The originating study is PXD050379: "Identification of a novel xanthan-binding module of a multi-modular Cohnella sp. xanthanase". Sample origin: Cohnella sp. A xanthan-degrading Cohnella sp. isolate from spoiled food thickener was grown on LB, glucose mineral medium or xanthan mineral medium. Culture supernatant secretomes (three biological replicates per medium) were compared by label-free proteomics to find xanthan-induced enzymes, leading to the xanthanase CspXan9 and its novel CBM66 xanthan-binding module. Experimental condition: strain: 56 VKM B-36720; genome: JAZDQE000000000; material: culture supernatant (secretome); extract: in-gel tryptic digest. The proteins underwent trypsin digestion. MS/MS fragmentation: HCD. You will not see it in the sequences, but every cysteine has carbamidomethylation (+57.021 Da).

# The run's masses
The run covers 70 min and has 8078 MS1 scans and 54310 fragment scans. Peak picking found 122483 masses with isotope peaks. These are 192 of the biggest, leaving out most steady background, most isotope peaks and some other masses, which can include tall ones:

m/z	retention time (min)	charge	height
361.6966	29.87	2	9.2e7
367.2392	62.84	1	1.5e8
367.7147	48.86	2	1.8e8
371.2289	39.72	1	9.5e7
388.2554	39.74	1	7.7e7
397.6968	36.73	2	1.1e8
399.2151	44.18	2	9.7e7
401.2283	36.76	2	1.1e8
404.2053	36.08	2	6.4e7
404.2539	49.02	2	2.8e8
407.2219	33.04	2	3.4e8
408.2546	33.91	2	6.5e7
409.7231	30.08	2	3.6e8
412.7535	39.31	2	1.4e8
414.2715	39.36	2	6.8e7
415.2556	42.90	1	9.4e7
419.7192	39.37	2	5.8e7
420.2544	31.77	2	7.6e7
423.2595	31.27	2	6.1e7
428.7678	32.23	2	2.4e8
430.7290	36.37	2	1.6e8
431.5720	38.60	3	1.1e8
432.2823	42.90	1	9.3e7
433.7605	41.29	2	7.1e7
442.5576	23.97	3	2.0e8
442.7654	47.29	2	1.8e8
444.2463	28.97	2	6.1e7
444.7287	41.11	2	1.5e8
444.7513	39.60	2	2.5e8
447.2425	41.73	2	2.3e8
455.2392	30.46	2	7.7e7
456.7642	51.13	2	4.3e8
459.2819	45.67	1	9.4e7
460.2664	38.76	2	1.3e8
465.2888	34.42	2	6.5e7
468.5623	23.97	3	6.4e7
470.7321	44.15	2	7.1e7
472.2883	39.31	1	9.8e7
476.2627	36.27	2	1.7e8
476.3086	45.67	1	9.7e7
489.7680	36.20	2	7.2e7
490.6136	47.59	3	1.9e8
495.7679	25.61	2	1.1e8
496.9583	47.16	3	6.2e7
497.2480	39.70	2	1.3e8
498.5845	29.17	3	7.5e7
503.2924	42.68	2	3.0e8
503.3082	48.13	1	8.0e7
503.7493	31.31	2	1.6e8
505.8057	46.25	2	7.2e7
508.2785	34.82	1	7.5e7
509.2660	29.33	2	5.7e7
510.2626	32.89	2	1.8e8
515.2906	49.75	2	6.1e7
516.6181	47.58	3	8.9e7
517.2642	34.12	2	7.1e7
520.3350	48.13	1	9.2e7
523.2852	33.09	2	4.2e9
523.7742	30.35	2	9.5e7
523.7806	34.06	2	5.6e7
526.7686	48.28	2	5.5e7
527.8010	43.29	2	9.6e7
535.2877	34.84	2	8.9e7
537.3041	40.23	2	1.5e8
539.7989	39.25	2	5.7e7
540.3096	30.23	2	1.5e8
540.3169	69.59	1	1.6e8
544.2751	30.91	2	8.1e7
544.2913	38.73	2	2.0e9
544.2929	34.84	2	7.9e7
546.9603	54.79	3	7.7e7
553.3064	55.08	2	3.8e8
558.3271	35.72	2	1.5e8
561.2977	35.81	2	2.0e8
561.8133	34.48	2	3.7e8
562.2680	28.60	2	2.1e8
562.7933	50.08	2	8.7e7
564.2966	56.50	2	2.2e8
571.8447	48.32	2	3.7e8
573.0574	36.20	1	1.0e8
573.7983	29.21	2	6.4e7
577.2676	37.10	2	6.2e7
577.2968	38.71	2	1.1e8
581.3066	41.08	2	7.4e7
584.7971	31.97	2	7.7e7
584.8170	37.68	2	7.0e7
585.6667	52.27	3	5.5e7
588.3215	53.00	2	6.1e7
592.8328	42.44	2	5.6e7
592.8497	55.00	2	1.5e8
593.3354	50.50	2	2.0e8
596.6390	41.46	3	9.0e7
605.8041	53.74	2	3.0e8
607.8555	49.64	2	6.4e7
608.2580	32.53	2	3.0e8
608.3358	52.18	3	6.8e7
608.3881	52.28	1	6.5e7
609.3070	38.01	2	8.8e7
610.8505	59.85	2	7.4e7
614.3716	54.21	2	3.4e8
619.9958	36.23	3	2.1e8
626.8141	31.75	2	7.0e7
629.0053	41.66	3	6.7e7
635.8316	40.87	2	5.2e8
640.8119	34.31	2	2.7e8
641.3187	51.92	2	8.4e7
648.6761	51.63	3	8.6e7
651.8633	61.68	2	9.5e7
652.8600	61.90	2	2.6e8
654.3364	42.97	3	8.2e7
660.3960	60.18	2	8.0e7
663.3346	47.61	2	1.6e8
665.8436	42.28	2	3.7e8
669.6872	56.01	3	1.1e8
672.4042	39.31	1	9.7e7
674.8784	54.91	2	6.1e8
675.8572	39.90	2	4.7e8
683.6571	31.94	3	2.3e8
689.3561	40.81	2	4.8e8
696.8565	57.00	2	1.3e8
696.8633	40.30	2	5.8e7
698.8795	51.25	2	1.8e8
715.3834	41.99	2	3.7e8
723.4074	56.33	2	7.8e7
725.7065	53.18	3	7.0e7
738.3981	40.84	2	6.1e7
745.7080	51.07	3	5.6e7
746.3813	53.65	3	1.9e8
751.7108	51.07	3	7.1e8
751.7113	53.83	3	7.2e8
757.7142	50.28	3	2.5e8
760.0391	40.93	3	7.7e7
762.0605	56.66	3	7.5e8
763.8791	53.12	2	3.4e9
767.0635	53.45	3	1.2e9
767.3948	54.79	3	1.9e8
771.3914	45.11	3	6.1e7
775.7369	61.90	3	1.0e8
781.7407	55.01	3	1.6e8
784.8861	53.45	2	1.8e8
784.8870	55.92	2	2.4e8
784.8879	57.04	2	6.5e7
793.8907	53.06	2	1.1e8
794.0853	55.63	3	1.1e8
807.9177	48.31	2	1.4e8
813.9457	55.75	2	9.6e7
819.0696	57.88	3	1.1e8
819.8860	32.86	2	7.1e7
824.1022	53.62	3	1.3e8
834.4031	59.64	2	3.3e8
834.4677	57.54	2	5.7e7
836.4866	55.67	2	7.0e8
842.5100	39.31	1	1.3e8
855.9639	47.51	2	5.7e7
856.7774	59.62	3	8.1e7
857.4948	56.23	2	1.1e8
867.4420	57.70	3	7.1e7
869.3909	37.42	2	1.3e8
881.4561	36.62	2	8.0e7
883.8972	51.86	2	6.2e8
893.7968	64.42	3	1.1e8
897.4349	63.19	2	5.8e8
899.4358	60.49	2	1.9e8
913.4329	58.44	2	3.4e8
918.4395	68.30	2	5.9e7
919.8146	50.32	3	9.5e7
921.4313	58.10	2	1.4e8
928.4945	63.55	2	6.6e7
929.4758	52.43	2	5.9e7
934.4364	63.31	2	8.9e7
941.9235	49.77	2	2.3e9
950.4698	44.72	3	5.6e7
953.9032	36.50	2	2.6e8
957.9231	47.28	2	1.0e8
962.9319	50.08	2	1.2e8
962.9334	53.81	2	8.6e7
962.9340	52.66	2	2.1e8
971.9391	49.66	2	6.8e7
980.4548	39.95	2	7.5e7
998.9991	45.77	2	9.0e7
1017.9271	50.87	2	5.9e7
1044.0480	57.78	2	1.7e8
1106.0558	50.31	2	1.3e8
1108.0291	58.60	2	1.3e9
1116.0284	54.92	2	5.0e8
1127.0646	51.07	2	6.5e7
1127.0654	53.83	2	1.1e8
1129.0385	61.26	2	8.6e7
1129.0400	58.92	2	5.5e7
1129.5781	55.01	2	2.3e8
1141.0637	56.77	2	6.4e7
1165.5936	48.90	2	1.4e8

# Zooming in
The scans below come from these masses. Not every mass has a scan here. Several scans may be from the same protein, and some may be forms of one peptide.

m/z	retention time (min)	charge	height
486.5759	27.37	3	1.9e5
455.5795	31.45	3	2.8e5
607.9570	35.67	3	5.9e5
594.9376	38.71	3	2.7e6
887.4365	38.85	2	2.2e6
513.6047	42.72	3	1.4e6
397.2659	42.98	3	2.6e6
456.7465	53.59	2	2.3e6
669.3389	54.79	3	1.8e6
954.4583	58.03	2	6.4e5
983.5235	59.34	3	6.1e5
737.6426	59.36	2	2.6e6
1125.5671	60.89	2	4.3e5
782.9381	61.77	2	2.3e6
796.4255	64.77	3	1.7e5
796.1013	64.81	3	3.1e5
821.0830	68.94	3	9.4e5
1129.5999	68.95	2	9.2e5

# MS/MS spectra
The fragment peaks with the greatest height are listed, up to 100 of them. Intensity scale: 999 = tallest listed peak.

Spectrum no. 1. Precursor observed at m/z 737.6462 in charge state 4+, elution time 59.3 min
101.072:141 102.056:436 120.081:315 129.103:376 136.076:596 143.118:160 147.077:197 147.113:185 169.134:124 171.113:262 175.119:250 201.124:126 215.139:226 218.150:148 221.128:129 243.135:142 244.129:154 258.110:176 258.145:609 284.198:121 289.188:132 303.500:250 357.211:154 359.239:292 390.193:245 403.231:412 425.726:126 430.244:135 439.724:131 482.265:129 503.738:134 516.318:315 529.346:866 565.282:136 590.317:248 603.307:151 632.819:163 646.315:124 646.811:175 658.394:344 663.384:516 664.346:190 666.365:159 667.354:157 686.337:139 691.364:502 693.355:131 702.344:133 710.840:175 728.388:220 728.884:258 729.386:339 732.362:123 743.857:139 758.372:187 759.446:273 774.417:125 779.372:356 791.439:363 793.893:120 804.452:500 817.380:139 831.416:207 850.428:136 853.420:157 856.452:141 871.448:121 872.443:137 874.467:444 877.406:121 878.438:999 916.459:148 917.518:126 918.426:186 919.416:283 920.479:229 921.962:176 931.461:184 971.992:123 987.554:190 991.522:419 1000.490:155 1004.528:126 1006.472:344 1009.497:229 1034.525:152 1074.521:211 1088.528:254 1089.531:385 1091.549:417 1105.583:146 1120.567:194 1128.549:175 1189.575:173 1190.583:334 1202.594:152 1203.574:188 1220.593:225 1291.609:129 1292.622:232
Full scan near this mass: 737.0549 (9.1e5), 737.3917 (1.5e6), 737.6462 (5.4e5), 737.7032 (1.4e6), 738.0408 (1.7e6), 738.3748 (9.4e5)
Annotation:
175.119	y1
359.239	y3
529.346	y5
658.394	y6
759.446	y7
874.467	y8
987.554	y9
258.145	b3
357.211	b4
856.452	y8-H2O
728.388	y14-NH3^2+
1105.583	y21-H2O^2+
702.344	b7-NH3
872.443	b9-NH3
728.884	b14-H2O^2+
871.448	b17-H2O^2+
921.962	b18-H2O^2+
971.992	b19-NH3^2+
102.056	imm(E)
120.081	imm(F)
729.386	b14-H2O^2+ isotope
Peptide: SGLVTFNLGDVHPHDVATVLDTEGIAIR at M+1
Match confidence: 0.65
Other candidates: SGLVTFN[+0.9840]LGDVHPHDVATVLDTEGIAIR (0.25)
Source protein: Cysteine desulfurase (KB449_07410, A0ABT6TD93, Cohnella hashimotonis)

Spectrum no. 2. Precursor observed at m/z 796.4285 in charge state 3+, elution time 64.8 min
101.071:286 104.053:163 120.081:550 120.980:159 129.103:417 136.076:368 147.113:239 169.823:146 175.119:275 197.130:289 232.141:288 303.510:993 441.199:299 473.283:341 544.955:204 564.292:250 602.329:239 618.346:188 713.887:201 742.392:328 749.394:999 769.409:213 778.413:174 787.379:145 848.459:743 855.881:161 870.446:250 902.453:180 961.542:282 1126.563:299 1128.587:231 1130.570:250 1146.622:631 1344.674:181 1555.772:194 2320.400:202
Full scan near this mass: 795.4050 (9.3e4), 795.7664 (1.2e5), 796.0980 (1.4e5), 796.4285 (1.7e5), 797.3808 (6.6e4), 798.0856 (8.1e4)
Annotation:
175.119	y1
232.141	y2
473.283	y5
602.329	y6
749.394	y7
848.459	y8
961.542	y9
1146.622	y11
742.392	b6
870.446	b7
1126.563	b9
769.409	b13^2+
101.071	imm(Q)
120.081	imm(F)
Peptide: KEIEEIQQQIGQLVFEAAVGR at M+2
Match confidence: 0.85
Other candidates: something else (0.15)
Source protein: Zinc ribbon domain-containing protein (KB449_33610, A0ABT6TVE1, Cohnella hashimotonis)

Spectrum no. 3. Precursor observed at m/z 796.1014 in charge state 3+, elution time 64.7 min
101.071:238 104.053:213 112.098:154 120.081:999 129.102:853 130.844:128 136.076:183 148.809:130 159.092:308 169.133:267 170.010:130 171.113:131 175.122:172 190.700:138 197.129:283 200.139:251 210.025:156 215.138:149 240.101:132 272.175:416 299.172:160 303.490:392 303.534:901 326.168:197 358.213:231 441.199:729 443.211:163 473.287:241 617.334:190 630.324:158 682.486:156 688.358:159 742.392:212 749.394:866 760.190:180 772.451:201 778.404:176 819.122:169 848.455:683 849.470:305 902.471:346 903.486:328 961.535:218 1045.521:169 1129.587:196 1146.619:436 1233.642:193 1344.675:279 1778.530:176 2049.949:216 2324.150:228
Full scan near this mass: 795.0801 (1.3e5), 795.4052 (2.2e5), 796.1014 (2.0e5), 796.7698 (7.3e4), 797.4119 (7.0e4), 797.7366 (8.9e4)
Annotation:
175.122	y1
473.287	y5
749.394	y7
848.455	y8
961.535	y9
1146.619	y11
742.392	b6
1129.587	y11-NH3
101.071	imm(Q)
120.081	imm(F)
Peptide: KEIEEIQQQIGQLVFEAAVGR at M+1
Match confidence: 0.90
Other candidates: none
Source protein: Zinc ribbon domain-containing protein (KB449_33610, A0ABT6TVE1, Cohnella hashimotonis)

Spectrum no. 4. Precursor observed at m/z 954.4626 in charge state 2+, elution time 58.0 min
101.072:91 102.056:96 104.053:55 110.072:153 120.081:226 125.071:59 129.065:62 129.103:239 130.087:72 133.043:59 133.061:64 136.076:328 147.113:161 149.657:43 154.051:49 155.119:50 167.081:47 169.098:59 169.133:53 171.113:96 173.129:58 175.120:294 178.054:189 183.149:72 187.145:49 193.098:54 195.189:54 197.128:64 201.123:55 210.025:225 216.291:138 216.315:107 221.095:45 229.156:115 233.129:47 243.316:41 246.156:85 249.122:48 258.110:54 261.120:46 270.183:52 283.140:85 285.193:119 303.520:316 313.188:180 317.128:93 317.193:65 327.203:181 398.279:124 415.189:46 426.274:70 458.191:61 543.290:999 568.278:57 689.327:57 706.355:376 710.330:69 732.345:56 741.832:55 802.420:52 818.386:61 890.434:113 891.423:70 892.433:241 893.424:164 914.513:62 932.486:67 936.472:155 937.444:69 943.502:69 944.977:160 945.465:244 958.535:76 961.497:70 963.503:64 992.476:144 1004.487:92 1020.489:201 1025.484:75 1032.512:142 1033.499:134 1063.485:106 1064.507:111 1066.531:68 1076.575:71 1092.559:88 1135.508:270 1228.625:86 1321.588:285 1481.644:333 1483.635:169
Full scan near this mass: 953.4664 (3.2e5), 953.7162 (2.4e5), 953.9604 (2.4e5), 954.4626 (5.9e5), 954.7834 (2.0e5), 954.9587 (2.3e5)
Annotation:
175.120	y1
246.156	y2
317.193	y3
543.290	y5
706.355	y6
892.433	y7
1020.489	y8
1135.508	y9
1321.588	y10
1481.644	y11
171.113	b2
270.183	b3
327.203	b4
426.274	b5
689.327	y6-NH3
398.279	a5
313.188	int GVGV
317.128	int GVC
101.072	imm(Q)
102.056	imm(E)
133.043	imm(C(cam))
136.076	imm(Y)
Peptide: IGVGVCWDQWYPEAAR at M+1
Match confidence: 0.90
Other candidates: none
Source protein: N-carbamoylputrescine amidase (aguB, A0ABT6TQ05, Cohnella hashimotonis)

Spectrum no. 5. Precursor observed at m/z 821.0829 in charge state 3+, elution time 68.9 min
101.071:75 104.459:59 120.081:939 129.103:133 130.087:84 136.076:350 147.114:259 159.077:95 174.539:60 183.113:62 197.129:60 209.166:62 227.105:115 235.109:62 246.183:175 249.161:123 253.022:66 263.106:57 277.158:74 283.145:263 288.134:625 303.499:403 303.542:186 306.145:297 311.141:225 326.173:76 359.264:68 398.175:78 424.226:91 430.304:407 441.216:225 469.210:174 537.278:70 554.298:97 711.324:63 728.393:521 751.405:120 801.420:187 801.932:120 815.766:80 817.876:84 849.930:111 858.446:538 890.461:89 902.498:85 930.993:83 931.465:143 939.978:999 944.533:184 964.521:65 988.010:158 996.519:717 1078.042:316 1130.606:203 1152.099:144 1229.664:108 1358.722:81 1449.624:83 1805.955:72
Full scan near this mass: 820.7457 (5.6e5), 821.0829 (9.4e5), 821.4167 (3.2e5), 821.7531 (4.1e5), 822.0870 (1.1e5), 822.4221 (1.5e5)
Annotation:
147.114	y1
246.183	y2
359.264	y3
430.304	y4
801.420	y14^2+
858.446	y15^2+
939.978	y16^2+
996.519	y17^2+
1078.042	y18^2+
159.077	b2
306.145	b3
469.210	b4
129.103	y1-H2O
130.087	y1-NH3
849.930	y15-NH3^2+
931.465	y16-NH3^2+
988.010	y17-NH3^2+
288.134	b3-H2O
441.216	a4
235.109	int SF
249.161	int YL-CO
277.158	int YL
283.145	int FY-CO
311.141	int FY
398.175	int SFY
424.226	int FYL
120.081	imm(F)
136.076	imm(Y)
Peptide: ASFYLYNTEEDVDRLVDALVK at M+1
Match confidence: 0.99
Other candidates: none
Source protein: Cysteine desulfurase (KB449_07410, A0ABT6TD93, Cohnella hashimotonis)

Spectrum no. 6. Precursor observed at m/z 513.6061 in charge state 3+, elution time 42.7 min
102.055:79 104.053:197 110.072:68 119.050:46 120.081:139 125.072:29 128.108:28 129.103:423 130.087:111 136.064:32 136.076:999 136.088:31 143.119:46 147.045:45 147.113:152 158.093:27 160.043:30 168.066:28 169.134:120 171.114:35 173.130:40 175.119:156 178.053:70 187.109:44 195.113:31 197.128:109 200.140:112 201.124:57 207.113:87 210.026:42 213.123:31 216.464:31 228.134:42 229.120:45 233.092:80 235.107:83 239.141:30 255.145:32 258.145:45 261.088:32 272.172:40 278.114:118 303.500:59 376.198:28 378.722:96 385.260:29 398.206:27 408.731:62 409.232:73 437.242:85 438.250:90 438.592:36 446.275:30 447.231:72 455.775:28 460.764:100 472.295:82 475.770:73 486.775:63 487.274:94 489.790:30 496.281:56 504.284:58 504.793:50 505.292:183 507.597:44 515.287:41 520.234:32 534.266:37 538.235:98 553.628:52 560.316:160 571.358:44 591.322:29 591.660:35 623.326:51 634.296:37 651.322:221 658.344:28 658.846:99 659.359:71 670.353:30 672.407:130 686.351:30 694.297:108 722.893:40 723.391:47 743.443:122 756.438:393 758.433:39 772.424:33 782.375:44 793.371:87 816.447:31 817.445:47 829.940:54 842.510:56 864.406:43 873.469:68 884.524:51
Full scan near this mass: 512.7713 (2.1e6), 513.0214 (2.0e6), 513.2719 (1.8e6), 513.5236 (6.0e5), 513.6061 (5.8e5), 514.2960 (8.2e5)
Annotation:
175.119	y1
376.198	y3
447.231	y4
560.316	y5
756.438	y7
378.722	y7^2+
538.235	b6
651.322	b7
158.093	y1-NH3
634.296	b7-NH3
623.326	a7
507.597	precursor-NH3^3+
104.053	imm(M)
110.072	imm(H)
Peptide: GHAASNLMPVIASNR at M+1
Match confidence: 0.99
Other candidates: none
Source protein: N-carbamoylputrescine amidase (aguB, A0ABT6TQ05, Cohnella hashimotonis)

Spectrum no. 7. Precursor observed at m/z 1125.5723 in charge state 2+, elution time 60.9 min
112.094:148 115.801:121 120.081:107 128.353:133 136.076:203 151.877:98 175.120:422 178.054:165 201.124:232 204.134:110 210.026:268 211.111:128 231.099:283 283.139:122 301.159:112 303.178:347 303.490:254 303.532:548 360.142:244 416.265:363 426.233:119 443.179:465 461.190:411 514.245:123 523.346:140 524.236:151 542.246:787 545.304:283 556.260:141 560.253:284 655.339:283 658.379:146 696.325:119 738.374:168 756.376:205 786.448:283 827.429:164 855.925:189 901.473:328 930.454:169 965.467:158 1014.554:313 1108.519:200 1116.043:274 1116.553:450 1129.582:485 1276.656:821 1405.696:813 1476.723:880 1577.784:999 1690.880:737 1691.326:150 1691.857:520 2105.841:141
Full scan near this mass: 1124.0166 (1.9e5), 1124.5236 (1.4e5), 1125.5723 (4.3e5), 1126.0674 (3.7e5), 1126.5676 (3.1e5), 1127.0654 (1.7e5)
Annotation:
175.120	y1
303.178	y2
416.265	y3
545.304	y4
658.379	y5
786.448	y6
901.473	y7
1014.554	y8
1129.582	y9
1276.656	y10
1405.696	y11
1476.723	y12
1577.784	y13
1690.880	y14
231.099	b2
360.142	b3
461.190	b4
560.253	b5
443.179	b4-H2O
542.246	b5-H2O
655.339	b6-H2O
756.376	b7-H2O
827.429	b8-H2O
1116.553	precursor-H2O^2+
201.124	int TV
120.081	imm(F)
Peptide: TEETVLTAEFDLDQLEIQR
Match confidence: 0.99
Other candidates: none
Source protein: N-carbamoylputrescine amidase (aguB, A0ABT6TQ05, Cohnella hashimotonis)

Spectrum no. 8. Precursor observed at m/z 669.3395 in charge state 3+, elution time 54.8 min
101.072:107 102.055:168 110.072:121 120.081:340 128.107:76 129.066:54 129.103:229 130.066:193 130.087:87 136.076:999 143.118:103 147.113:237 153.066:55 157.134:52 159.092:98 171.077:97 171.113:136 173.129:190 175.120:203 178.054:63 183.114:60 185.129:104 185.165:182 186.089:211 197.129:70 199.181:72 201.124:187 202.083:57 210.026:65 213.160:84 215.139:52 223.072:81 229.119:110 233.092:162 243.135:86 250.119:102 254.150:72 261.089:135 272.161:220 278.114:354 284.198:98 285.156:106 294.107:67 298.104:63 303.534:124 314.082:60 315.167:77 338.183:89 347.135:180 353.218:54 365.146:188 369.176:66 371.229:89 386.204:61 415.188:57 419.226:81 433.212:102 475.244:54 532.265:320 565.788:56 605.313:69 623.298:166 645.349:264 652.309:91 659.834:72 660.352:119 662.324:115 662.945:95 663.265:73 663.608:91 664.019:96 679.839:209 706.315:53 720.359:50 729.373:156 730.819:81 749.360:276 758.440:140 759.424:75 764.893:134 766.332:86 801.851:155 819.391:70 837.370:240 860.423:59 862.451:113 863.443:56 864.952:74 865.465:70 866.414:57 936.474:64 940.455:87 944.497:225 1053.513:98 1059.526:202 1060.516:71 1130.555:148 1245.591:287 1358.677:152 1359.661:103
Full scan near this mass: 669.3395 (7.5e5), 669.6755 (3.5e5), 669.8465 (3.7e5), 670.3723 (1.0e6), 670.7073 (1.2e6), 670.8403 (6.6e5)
Annotation:
175.120	y1
338.183	y2
475.244	y3
532.265	y4
645.349	y5
944.497	y8
1059.526	y9
1130.555	y10
565.788	y10^2+
1245.591	y11
623.298	y11^2+
1358.677	y12
679.839	y12^2+
729.373	y13^2+
764.893	y14^2+
864.952	y16^2+
278.114	b2
365.146	b3
261.089	b2-NH3
347.135	b3-H2O
250.119	a2
254.150	int SLA-H2O
272.161	int SLA
284.198	int LAV
315.167	int NSL
371.229	int SLAV
386.204	int NSLA
110.072	imm(H)
136.076	imm(Y)
Peptide: YNSLAVIDADGE[+14.0157]VLGHYR
Match confidence: 0.65
Other candidates: something else (0.35)
Source protein: N-carbamoylputrescine amidase (aguB, A0ABT6TQ05, Cohnella hashimotonis), if the peptide is right

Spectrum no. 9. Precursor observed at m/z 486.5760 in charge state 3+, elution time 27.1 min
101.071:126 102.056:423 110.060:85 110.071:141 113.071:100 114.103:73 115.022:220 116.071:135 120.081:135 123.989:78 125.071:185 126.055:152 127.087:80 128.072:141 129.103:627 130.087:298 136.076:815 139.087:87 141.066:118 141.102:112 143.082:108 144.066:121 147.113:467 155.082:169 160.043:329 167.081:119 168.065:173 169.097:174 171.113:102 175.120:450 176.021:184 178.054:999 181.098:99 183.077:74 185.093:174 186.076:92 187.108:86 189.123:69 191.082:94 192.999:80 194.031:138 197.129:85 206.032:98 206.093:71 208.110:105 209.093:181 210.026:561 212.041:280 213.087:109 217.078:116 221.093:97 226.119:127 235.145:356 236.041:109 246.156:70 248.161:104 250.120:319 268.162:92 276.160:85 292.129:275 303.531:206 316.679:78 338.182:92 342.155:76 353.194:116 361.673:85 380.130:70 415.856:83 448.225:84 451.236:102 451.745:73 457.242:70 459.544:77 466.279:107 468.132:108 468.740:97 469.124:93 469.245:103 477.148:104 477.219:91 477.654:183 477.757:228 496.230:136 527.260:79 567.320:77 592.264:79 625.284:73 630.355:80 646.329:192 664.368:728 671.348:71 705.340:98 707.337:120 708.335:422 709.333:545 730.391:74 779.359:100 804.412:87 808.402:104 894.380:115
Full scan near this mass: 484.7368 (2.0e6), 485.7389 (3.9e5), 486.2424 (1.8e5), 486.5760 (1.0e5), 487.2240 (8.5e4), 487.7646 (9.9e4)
Annotation:
147.113	y1
625.284	y5
361.673	y6^2+
779.359	y7
894.380	y8
353.194	b3
466.279	b4
129.103	y1-H2O
130.087	y1-NH3
102.056	imm(E)
110.071	imm(H)
136.076	imm(Y)
Peptide: KSHIPDGPGYEEK at M+1
Match confidence: 0.90
Other candidates: none
Source protein: N-carbamoylputrescine amidase (aguB, A0ABT6TQ05, Cohnella hashimotonis)

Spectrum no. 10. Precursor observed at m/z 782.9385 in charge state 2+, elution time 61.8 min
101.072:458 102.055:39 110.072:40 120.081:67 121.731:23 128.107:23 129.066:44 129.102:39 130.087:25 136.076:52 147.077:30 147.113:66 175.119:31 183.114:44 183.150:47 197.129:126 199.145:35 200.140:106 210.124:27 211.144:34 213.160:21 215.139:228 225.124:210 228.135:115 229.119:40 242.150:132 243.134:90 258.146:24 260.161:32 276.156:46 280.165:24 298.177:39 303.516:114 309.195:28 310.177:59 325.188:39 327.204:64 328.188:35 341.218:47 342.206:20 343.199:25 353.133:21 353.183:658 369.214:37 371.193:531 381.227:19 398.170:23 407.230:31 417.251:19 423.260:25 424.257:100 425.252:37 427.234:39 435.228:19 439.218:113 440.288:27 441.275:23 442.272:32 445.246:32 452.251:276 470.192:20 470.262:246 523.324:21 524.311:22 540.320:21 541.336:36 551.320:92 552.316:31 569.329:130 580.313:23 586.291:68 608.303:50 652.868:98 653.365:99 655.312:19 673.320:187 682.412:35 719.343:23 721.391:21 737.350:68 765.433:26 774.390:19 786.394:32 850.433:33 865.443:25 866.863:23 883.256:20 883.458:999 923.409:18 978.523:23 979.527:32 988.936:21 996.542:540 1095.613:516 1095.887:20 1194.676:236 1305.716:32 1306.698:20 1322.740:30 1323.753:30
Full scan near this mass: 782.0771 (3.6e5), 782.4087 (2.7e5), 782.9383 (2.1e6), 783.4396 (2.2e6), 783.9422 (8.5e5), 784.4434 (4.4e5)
Annotation:
147.113	y1
276.156	y2
439.218	y3
586.291	y4
673.320	y5
883.458	y7
996.542	y8
1095.613	y9
1194.676	y10
1322.740	y11
243.134	b2
371.193	b3
470.262	b4
569.329	b5
682.412	b6
129.102	y1-H2O
130.087	y1-NH3
258.146	y2-H2O
655.312	y5-H2O
865.443	y7-H2O
978.523	y8-H2O
1305.716	y11-NH3
652.868	y11-H2O^2+
653.365	y11-NH3^2+
225.124	b2-H2O
353.183	b3-H2O
452.251	b4-H2O
551.320	b5-H2O
102.055	a1
215.139	a2
343.199	a3
541.336	a5
183.150	int LP-CO
199.145	int VV
200.140	int QV-CO
211.144	int LP
213.160	int VL
228.135	int QV
242.150	int LQ
280.165	int PIS-H2O
298.177	int PIS
327.204	int QVV
341.218	int LQV
398.170	int SFY
440.288	int LQVV
445.246	int PISF
737.350	int PISFYE
101.072	imm(Q)
120.081	imm(F)
136.076	imm(Y)
1323.753	y11 isotope
Peptide: ELQVVLPISFYEK
Match confidence: 0.99
Other candidates: none
Source protein: N-carbamoylputrescine amidase (aguB, A0ABT6TQ05, Cohnella hashimotonis)

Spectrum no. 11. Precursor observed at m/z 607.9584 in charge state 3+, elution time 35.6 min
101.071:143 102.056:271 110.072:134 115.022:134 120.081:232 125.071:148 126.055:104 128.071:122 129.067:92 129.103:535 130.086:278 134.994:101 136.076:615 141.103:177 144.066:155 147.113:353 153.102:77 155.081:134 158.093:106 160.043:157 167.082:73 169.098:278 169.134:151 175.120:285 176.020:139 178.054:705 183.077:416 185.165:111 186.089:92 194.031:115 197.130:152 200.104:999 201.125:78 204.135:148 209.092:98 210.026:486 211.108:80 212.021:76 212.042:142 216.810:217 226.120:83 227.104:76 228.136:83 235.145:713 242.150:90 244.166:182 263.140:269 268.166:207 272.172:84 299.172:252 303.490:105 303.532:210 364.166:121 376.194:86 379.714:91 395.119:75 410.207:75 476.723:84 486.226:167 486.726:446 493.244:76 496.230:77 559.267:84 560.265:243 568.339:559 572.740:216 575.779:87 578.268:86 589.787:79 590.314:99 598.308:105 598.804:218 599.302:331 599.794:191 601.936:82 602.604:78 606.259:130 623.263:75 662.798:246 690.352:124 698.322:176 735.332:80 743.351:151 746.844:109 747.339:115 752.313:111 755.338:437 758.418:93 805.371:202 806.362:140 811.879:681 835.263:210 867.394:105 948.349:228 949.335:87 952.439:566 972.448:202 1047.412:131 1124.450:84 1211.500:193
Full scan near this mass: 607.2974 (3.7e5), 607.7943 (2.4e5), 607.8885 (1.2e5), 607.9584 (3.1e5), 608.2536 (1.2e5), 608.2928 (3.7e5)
Annotation:
147.113	y1
204.135	y2
364.166	y3
623.263	y5
752.313	y6
1211.500	y10
606.259	y10^2+
662.798	y11^2+
698.322	y12^2+
755.338	y13^2+
811.879	y14^2+
200.104	b2
129.103	y1-H2O
130.086	y1-NH3
496.230	y8-H2O^2+
867.394	y15-NH3^2+
183.077	b2-NH3
410.207	b4-NH3
299.172	int INA
101.071	imm(Q)
102.056	imm(E)
Peptide: AQINALSDEKECVCGK
Match confidence: 0.99
Other candidates: none
Source protein: Zinc ribbon domain-containing protein (KB449_33610, A0ABT6TVE1, Cohnella hashimotonis)

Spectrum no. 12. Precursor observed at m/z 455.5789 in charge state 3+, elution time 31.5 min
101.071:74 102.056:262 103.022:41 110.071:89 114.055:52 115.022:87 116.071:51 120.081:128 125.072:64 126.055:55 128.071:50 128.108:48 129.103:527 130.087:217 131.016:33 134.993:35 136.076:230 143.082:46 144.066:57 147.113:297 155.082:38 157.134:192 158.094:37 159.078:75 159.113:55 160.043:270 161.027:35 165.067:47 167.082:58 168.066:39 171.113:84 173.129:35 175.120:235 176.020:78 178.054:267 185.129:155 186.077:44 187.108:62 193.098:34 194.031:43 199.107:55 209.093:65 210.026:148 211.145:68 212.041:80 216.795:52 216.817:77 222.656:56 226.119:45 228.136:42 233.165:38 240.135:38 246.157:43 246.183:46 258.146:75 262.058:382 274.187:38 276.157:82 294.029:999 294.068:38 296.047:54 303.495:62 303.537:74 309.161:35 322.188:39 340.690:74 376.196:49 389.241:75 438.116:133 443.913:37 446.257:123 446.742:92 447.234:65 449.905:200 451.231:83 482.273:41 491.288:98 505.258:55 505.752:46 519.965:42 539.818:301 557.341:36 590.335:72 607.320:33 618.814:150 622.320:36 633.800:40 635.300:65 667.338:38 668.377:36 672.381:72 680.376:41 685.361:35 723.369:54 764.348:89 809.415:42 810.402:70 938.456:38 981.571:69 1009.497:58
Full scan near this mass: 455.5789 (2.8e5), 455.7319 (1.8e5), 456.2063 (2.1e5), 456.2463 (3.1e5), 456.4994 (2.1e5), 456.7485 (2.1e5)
Annotation:
175.120	y1
322.188	y2
451.231	y3
226.119	y3^2+
680.376	y5
340.690	y5^2+
809.415	y6
938.456	y7
1009.497	y8
505.258	y8^2+
618.814	y11^2+
158.094	y1-NH3
667.338	b7-H2O
449.905	precursor-NH3^3+
102.056	imm(E)
120.081	imm(F)
Peptide: KGGIAEETKEFR
Match confidence: 0.90
Other candidates: none
Source protein: DUF1802 family protein (KB449_07395, A0ABT6TEN1, Cohnella hashimotonis)

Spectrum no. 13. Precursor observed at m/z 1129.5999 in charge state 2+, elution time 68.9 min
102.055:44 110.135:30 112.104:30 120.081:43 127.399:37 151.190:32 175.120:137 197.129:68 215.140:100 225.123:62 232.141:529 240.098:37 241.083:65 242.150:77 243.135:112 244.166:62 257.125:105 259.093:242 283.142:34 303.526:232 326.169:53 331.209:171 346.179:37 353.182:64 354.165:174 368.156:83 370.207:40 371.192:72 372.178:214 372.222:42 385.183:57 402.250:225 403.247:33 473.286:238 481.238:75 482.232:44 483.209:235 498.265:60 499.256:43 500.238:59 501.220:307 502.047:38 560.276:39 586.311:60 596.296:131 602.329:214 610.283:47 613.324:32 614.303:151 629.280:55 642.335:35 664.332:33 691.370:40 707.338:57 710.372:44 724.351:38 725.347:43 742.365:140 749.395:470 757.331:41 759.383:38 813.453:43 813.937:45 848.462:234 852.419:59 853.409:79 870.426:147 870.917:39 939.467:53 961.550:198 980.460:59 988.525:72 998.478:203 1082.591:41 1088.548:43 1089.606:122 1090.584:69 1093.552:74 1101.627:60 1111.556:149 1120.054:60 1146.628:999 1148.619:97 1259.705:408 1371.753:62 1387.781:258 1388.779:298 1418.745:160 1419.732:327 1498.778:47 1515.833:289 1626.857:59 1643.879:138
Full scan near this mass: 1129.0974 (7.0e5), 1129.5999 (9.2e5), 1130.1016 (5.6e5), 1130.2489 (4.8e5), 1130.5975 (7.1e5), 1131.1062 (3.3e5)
Annotation:
175.120	y1
232.141	y2
331.209	y3
402.250	y4
473.286	y5
602.329	y6
749.395	y7
848.462	y8
961.550	y9
1089.606	y10
1146.628	y11
1259.705	y12
1387.781	y13
1515.833	y14
1643.879	y15
243.135	b2
372.178	b3
501.220	b4
614.303	b5
742.365	b6
870.426	b7
998.478	b8
1111.556	b9
1626.857	y15-NH3
813.453	y15-H2O^2+
813.937	y15-NH3^2+
225.123	b2-H2O
354.165	b3-H2O
483.209	b4-H2O
596.296	b5-H2O
724.351	b6-H2O
725.347	b6-NH3
852.419	b7-H2O
980.460	b8-H2O
1093.552	b9-H2O
102.055	a1
215.140	a2
586.311	a5
241.083	int EE-H2O
242.150	int IQ
257.125	int QQ
259.093	int EE
353.182	int EIQ-H2O
370.207	int IQQ
371.192	int EIQ
385.183	int QQQ
498.265	int IQQQ
499.256	int EIQQ
500.238	int EEIQ
120.081	imm(F)
1388.779	y13 isotope
Peptide: EIEEIQQQIGQLVFEAAVGR at M+1
Match confidence: 0.99
Other candidates: none
Source protein: Zinc ribbon domain-containing protein (KB449_33610, A0ABT6TVE1, Cohnella hashimotonis)

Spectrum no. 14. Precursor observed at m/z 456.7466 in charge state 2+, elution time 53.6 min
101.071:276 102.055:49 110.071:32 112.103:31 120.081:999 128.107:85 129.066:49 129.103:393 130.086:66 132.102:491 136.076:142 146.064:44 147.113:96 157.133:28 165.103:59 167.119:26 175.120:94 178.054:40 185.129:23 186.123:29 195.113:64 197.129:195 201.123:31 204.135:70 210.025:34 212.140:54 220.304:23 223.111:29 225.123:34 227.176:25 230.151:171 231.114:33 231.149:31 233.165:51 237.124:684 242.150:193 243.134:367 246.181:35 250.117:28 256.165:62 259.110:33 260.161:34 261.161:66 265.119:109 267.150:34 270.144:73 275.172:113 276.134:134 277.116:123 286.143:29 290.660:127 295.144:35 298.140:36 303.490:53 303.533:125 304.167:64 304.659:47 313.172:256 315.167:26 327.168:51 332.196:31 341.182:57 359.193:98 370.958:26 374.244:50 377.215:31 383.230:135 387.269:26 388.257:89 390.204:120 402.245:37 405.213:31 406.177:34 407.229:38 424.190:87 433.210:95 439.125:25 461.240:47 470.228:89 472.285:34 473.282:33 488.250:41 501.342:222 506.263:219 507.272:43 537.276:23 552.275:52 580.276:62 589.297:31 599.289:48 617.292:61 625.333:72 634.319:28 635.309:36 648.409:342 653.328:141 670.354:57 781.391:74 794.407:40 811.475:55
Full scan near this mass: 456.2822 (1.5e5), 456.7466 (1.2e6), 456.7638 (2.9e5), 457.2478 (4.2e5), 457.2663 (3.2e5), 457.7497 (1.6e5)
Annotation:
132.102	y1
260.161	y2
407.229	y3
230.151	b2
359.193	b3
506.263	b4
653.328	b5
327.168	b5^2+
781.391	b6
242.150	y2-H2O
243.134	y2-NH3
390.204	y3-NH3
537.276	y4-NH3
794.407	y6-NH3
212.140	b2-H2O
341.182	b3-H2O
488.250	b4-H2O
625.333	a5
405.213	int KEF
406.177	int EFF-H2O
424.190	int EFF
101.071	imm(Q)
102.055	imm(E)
120.081	imm(F)
Peptide: TKEFFQL
Match confidence: 0.98
Other candidates: none
Source protein: Cysteine desulfurase (KB449_07410, A0ABT6TD93, Cohnella hashimotonis)

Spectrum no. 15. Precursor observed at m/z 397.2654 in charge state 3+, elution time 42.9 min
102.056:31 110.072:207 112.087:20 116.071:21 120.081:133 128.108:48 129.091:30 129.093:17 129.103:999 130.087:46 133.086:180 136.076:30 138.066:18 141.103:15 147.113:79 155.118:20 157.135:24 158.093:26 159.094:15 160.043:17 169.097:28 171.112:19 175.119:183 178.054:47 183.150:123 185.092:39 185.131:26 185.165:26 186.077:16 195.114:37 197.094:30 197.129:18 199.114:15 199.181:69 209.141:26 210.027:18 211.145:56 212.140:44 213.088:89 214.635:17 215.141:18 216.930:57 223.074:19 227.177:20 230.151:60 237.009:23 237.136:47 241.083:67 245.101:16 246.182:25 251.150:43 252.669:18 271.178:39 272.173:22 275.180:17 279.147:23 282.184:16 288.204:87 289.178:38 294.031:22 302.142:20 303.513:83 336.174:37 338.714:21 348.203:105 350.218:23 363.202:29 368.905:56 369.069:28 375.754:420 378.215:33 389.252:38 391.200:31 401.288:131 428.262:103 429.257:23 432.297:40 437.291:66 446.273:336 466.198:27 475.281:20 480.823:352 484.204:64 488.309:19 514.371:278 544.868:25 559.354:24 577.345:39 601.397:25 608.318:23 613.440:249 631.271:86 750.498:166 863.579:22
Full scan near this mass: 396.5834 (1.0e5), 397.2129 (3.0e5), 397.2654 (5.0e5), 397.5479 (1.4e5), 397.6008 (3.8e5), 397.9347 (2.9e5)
Annotation:
175.119	y1
288.204	y2
401.288	y3
514.371	y4
613.440	y5
750.498	y6
375.754	y6^2+
863.579	y7
432.297	y7^2+
480.823	y8^2+
544.868	y9^2+
230.151	b2
577.345	b5
289.178	b5^2+
338.714	b6^2+
158.093	y1-NH3
271.178	y2-NH3
212.140	b2-H2O
348.203	int PLH
350.218	int LHV
110.072	imm(H)
112.087	imm(R-NH3)
Peptide: TKPLHVLLLR
Match confidence: 0.99
Other candidates: none
Source protein: DUF1802 family protein (KB449_07395, A0ABT6TEN1, Cohnella hashimotonis)

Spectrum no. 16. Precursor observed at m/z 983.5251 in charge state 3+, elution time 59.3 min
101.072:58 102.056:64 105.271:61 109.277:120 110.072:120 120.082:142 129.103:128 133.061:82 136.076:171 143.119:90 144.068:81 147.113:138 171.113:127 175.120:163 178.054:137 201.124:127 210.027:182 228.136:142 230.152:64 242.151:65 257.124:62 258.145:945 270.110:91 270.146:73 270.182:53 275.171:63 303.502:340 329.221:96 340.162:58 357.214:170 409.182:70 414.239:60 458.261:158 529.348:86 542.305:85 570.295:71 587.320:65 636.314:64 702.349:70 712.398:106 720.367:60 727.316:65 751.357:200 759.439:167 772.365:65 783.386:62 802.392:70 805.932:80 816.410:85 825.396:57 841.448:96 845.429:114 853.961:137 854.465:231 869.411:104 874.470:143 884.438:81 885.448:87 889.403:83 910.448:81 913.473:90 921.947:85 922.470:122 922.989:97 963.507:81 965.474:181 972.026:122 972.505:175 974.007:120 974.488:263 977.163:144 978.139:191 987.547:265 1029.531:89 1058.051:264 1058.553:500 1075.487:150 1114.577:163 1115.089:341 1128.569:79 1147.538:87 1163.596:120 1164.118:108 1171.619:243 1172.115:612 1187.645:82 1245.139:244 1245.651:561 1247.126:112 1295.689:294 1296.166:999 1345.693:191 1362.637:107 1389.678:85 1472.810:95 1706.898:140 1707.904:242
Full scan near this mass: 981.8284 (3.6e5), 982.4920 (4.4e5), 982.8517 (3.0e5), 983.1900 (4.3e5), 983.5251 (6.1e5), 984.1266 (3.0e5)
Annotation:
175.120	y1
529.348	y5
759.439	y7
874.470	y8
987.547	y9
1187.645	y11
1472.810	y14
1706.898	y16
853.961	y16^2+
922.470	y17^2+
972.026	y18^2+
1029.531	y19^2+
1058.051	y20^2+
1114.577	y21^2+
1172.115	y22^2+
1245.651	y23^2+
1296.166	y24^2+
1345.693	y25^2+
258.145	b3
357.214	b4
458.261	b5
720.367	b7
845.429	b16^2+
913.473	y17-H2O^2+
963.507	y18-NH3^2+
1163.596	y22-NH3^2+
587.320	b6-H2O
702.349	b7-H2O
816.410	b8-NH3
230.152	a3
329.221	a4
977.163	precursor-H2O^3+
143.119	int GL-CO
171.113	int GL
201.124	int VT
242.151	int GIA
270.182	int GLV
409.182	int GDVH
102.056	imm(E)
110.072	imm(H)
120.082	imm(F)
854.465	y16^2+ isotope
1058.553	y20^2+ isotope
1707.904	y16 isotope
Peptide: SGLVTFN[+0.9840]LGDVHPHDVATVLDTEGIAIR at M+1
Match confidence: 0.85
Other candidates: something else (0.15)
Source protein: Cysteine desulfurase (KB449_07410, A0ABT6TD93, Cohnella hashimotonis)

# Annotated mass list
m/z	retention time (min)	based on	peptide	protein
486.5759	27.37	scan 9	KSHIPDGPGYEEK at M+1	aguB
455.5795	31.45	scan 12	KGGIAEETKEFR	DUF1802 family protein (A0ABT6TEN1)
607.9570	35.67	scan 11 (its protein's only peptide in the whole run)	AQINALSDEKECVCGK	Zinc ribbon domain-containing protein (A0ABT6TVE1) (rests on one peptide)
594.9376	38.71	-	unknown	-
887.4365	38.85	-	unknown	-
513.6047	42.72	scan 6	GHAASNLMPVIASNR at M+1	aguB
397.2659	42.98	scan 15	TKPLHVLLLR	DUF1802 family protein (A0ABT6TEN1)
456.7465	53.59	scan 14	TKEFFQL	Cysteine desulfurase (A0ABT6TD93)
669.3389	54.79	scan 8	YNSLAVIDADGE[+14.0157]VLGHYR (uncertain)	aguB, if the peptide is right
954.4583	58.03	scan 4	IGVGVCWDQWYPEAAR at M+1	aguB
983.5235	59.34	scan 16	SGLVTFN[+0.9840]LGDVHPHDVATVLDTEGIAIR at M+1	Cysteine desulfurase (A0ABT6TD93)
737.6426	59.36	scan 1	SGLVTFNLGDVHPHDVATVLDTEGIAIR at M+1 (uncertain)	Cysteine desulfurase (A0ABT6TD93)
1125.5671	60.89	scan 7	TEETVLTAEFDLDQLEIQR	aguB
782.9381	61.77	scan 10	ELQVVLPISFYEK	aguB
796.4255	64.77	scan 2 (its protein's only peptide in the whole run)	KEIEEIQQQIGQLVFEAAVGR at M+2	Zinc ribbon domain-containing protein (A0ABT6TVE1) (rests on one peptide)
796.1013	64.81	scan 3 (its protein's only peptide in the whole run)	KEIEEIQQQIGQLVFEAAVGR at M+1	Zinc ribbon domain-containing protein (A0ABT6TVE1) (rests on one peptide)
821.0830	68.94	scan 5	ASFYLYNTEEDVDRLVDALVK at M+1	Cysteine desulfurase (A0ABT6TD93)
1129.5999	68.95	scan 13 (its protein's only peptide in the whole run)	EIEEIQQQIGQLVFEAAVGR at M+1	Zinc ribbon domain-containing protein (A0ABT6TVE1) (rests on one peptide)

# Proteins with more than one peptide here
- Scans 1, 5, 14 and 16: 3 peptides of Cysteine desulfurase (KB449_07410, A0ABT6TD93, Cohnella hashimotonis). These scans cover residues 330-357 and 378-405 of its 405 residues.
- Scans 2, 3, 11 and 13: 3 peptides of Zinc ribbon domain-containing protein (KB449_33610, A0ABT6TVE1, Cohnella hashimotonis). These scans cover residues 36-56 and 84-99 of its 121 residues.
- Scans 4, 6, 7, 9 and 10: 5 peptides of N-carbamoylputrescine amidase (aguB, A0ABT6TQ05, Cohnella hashimotonis). These scans cover residues 80-92, 116-128, 148-163, 200-214 and 247-265 of its 291 residues. Scan 8 may belong here too.
- Scans 12 and 15: 2 peptides of DUF1802 family protein (KB449_07395, A0ABT6TEN1, Cohnella hashimotonis). These scans cover residues 28-39 and 124-133 of its 191 residues.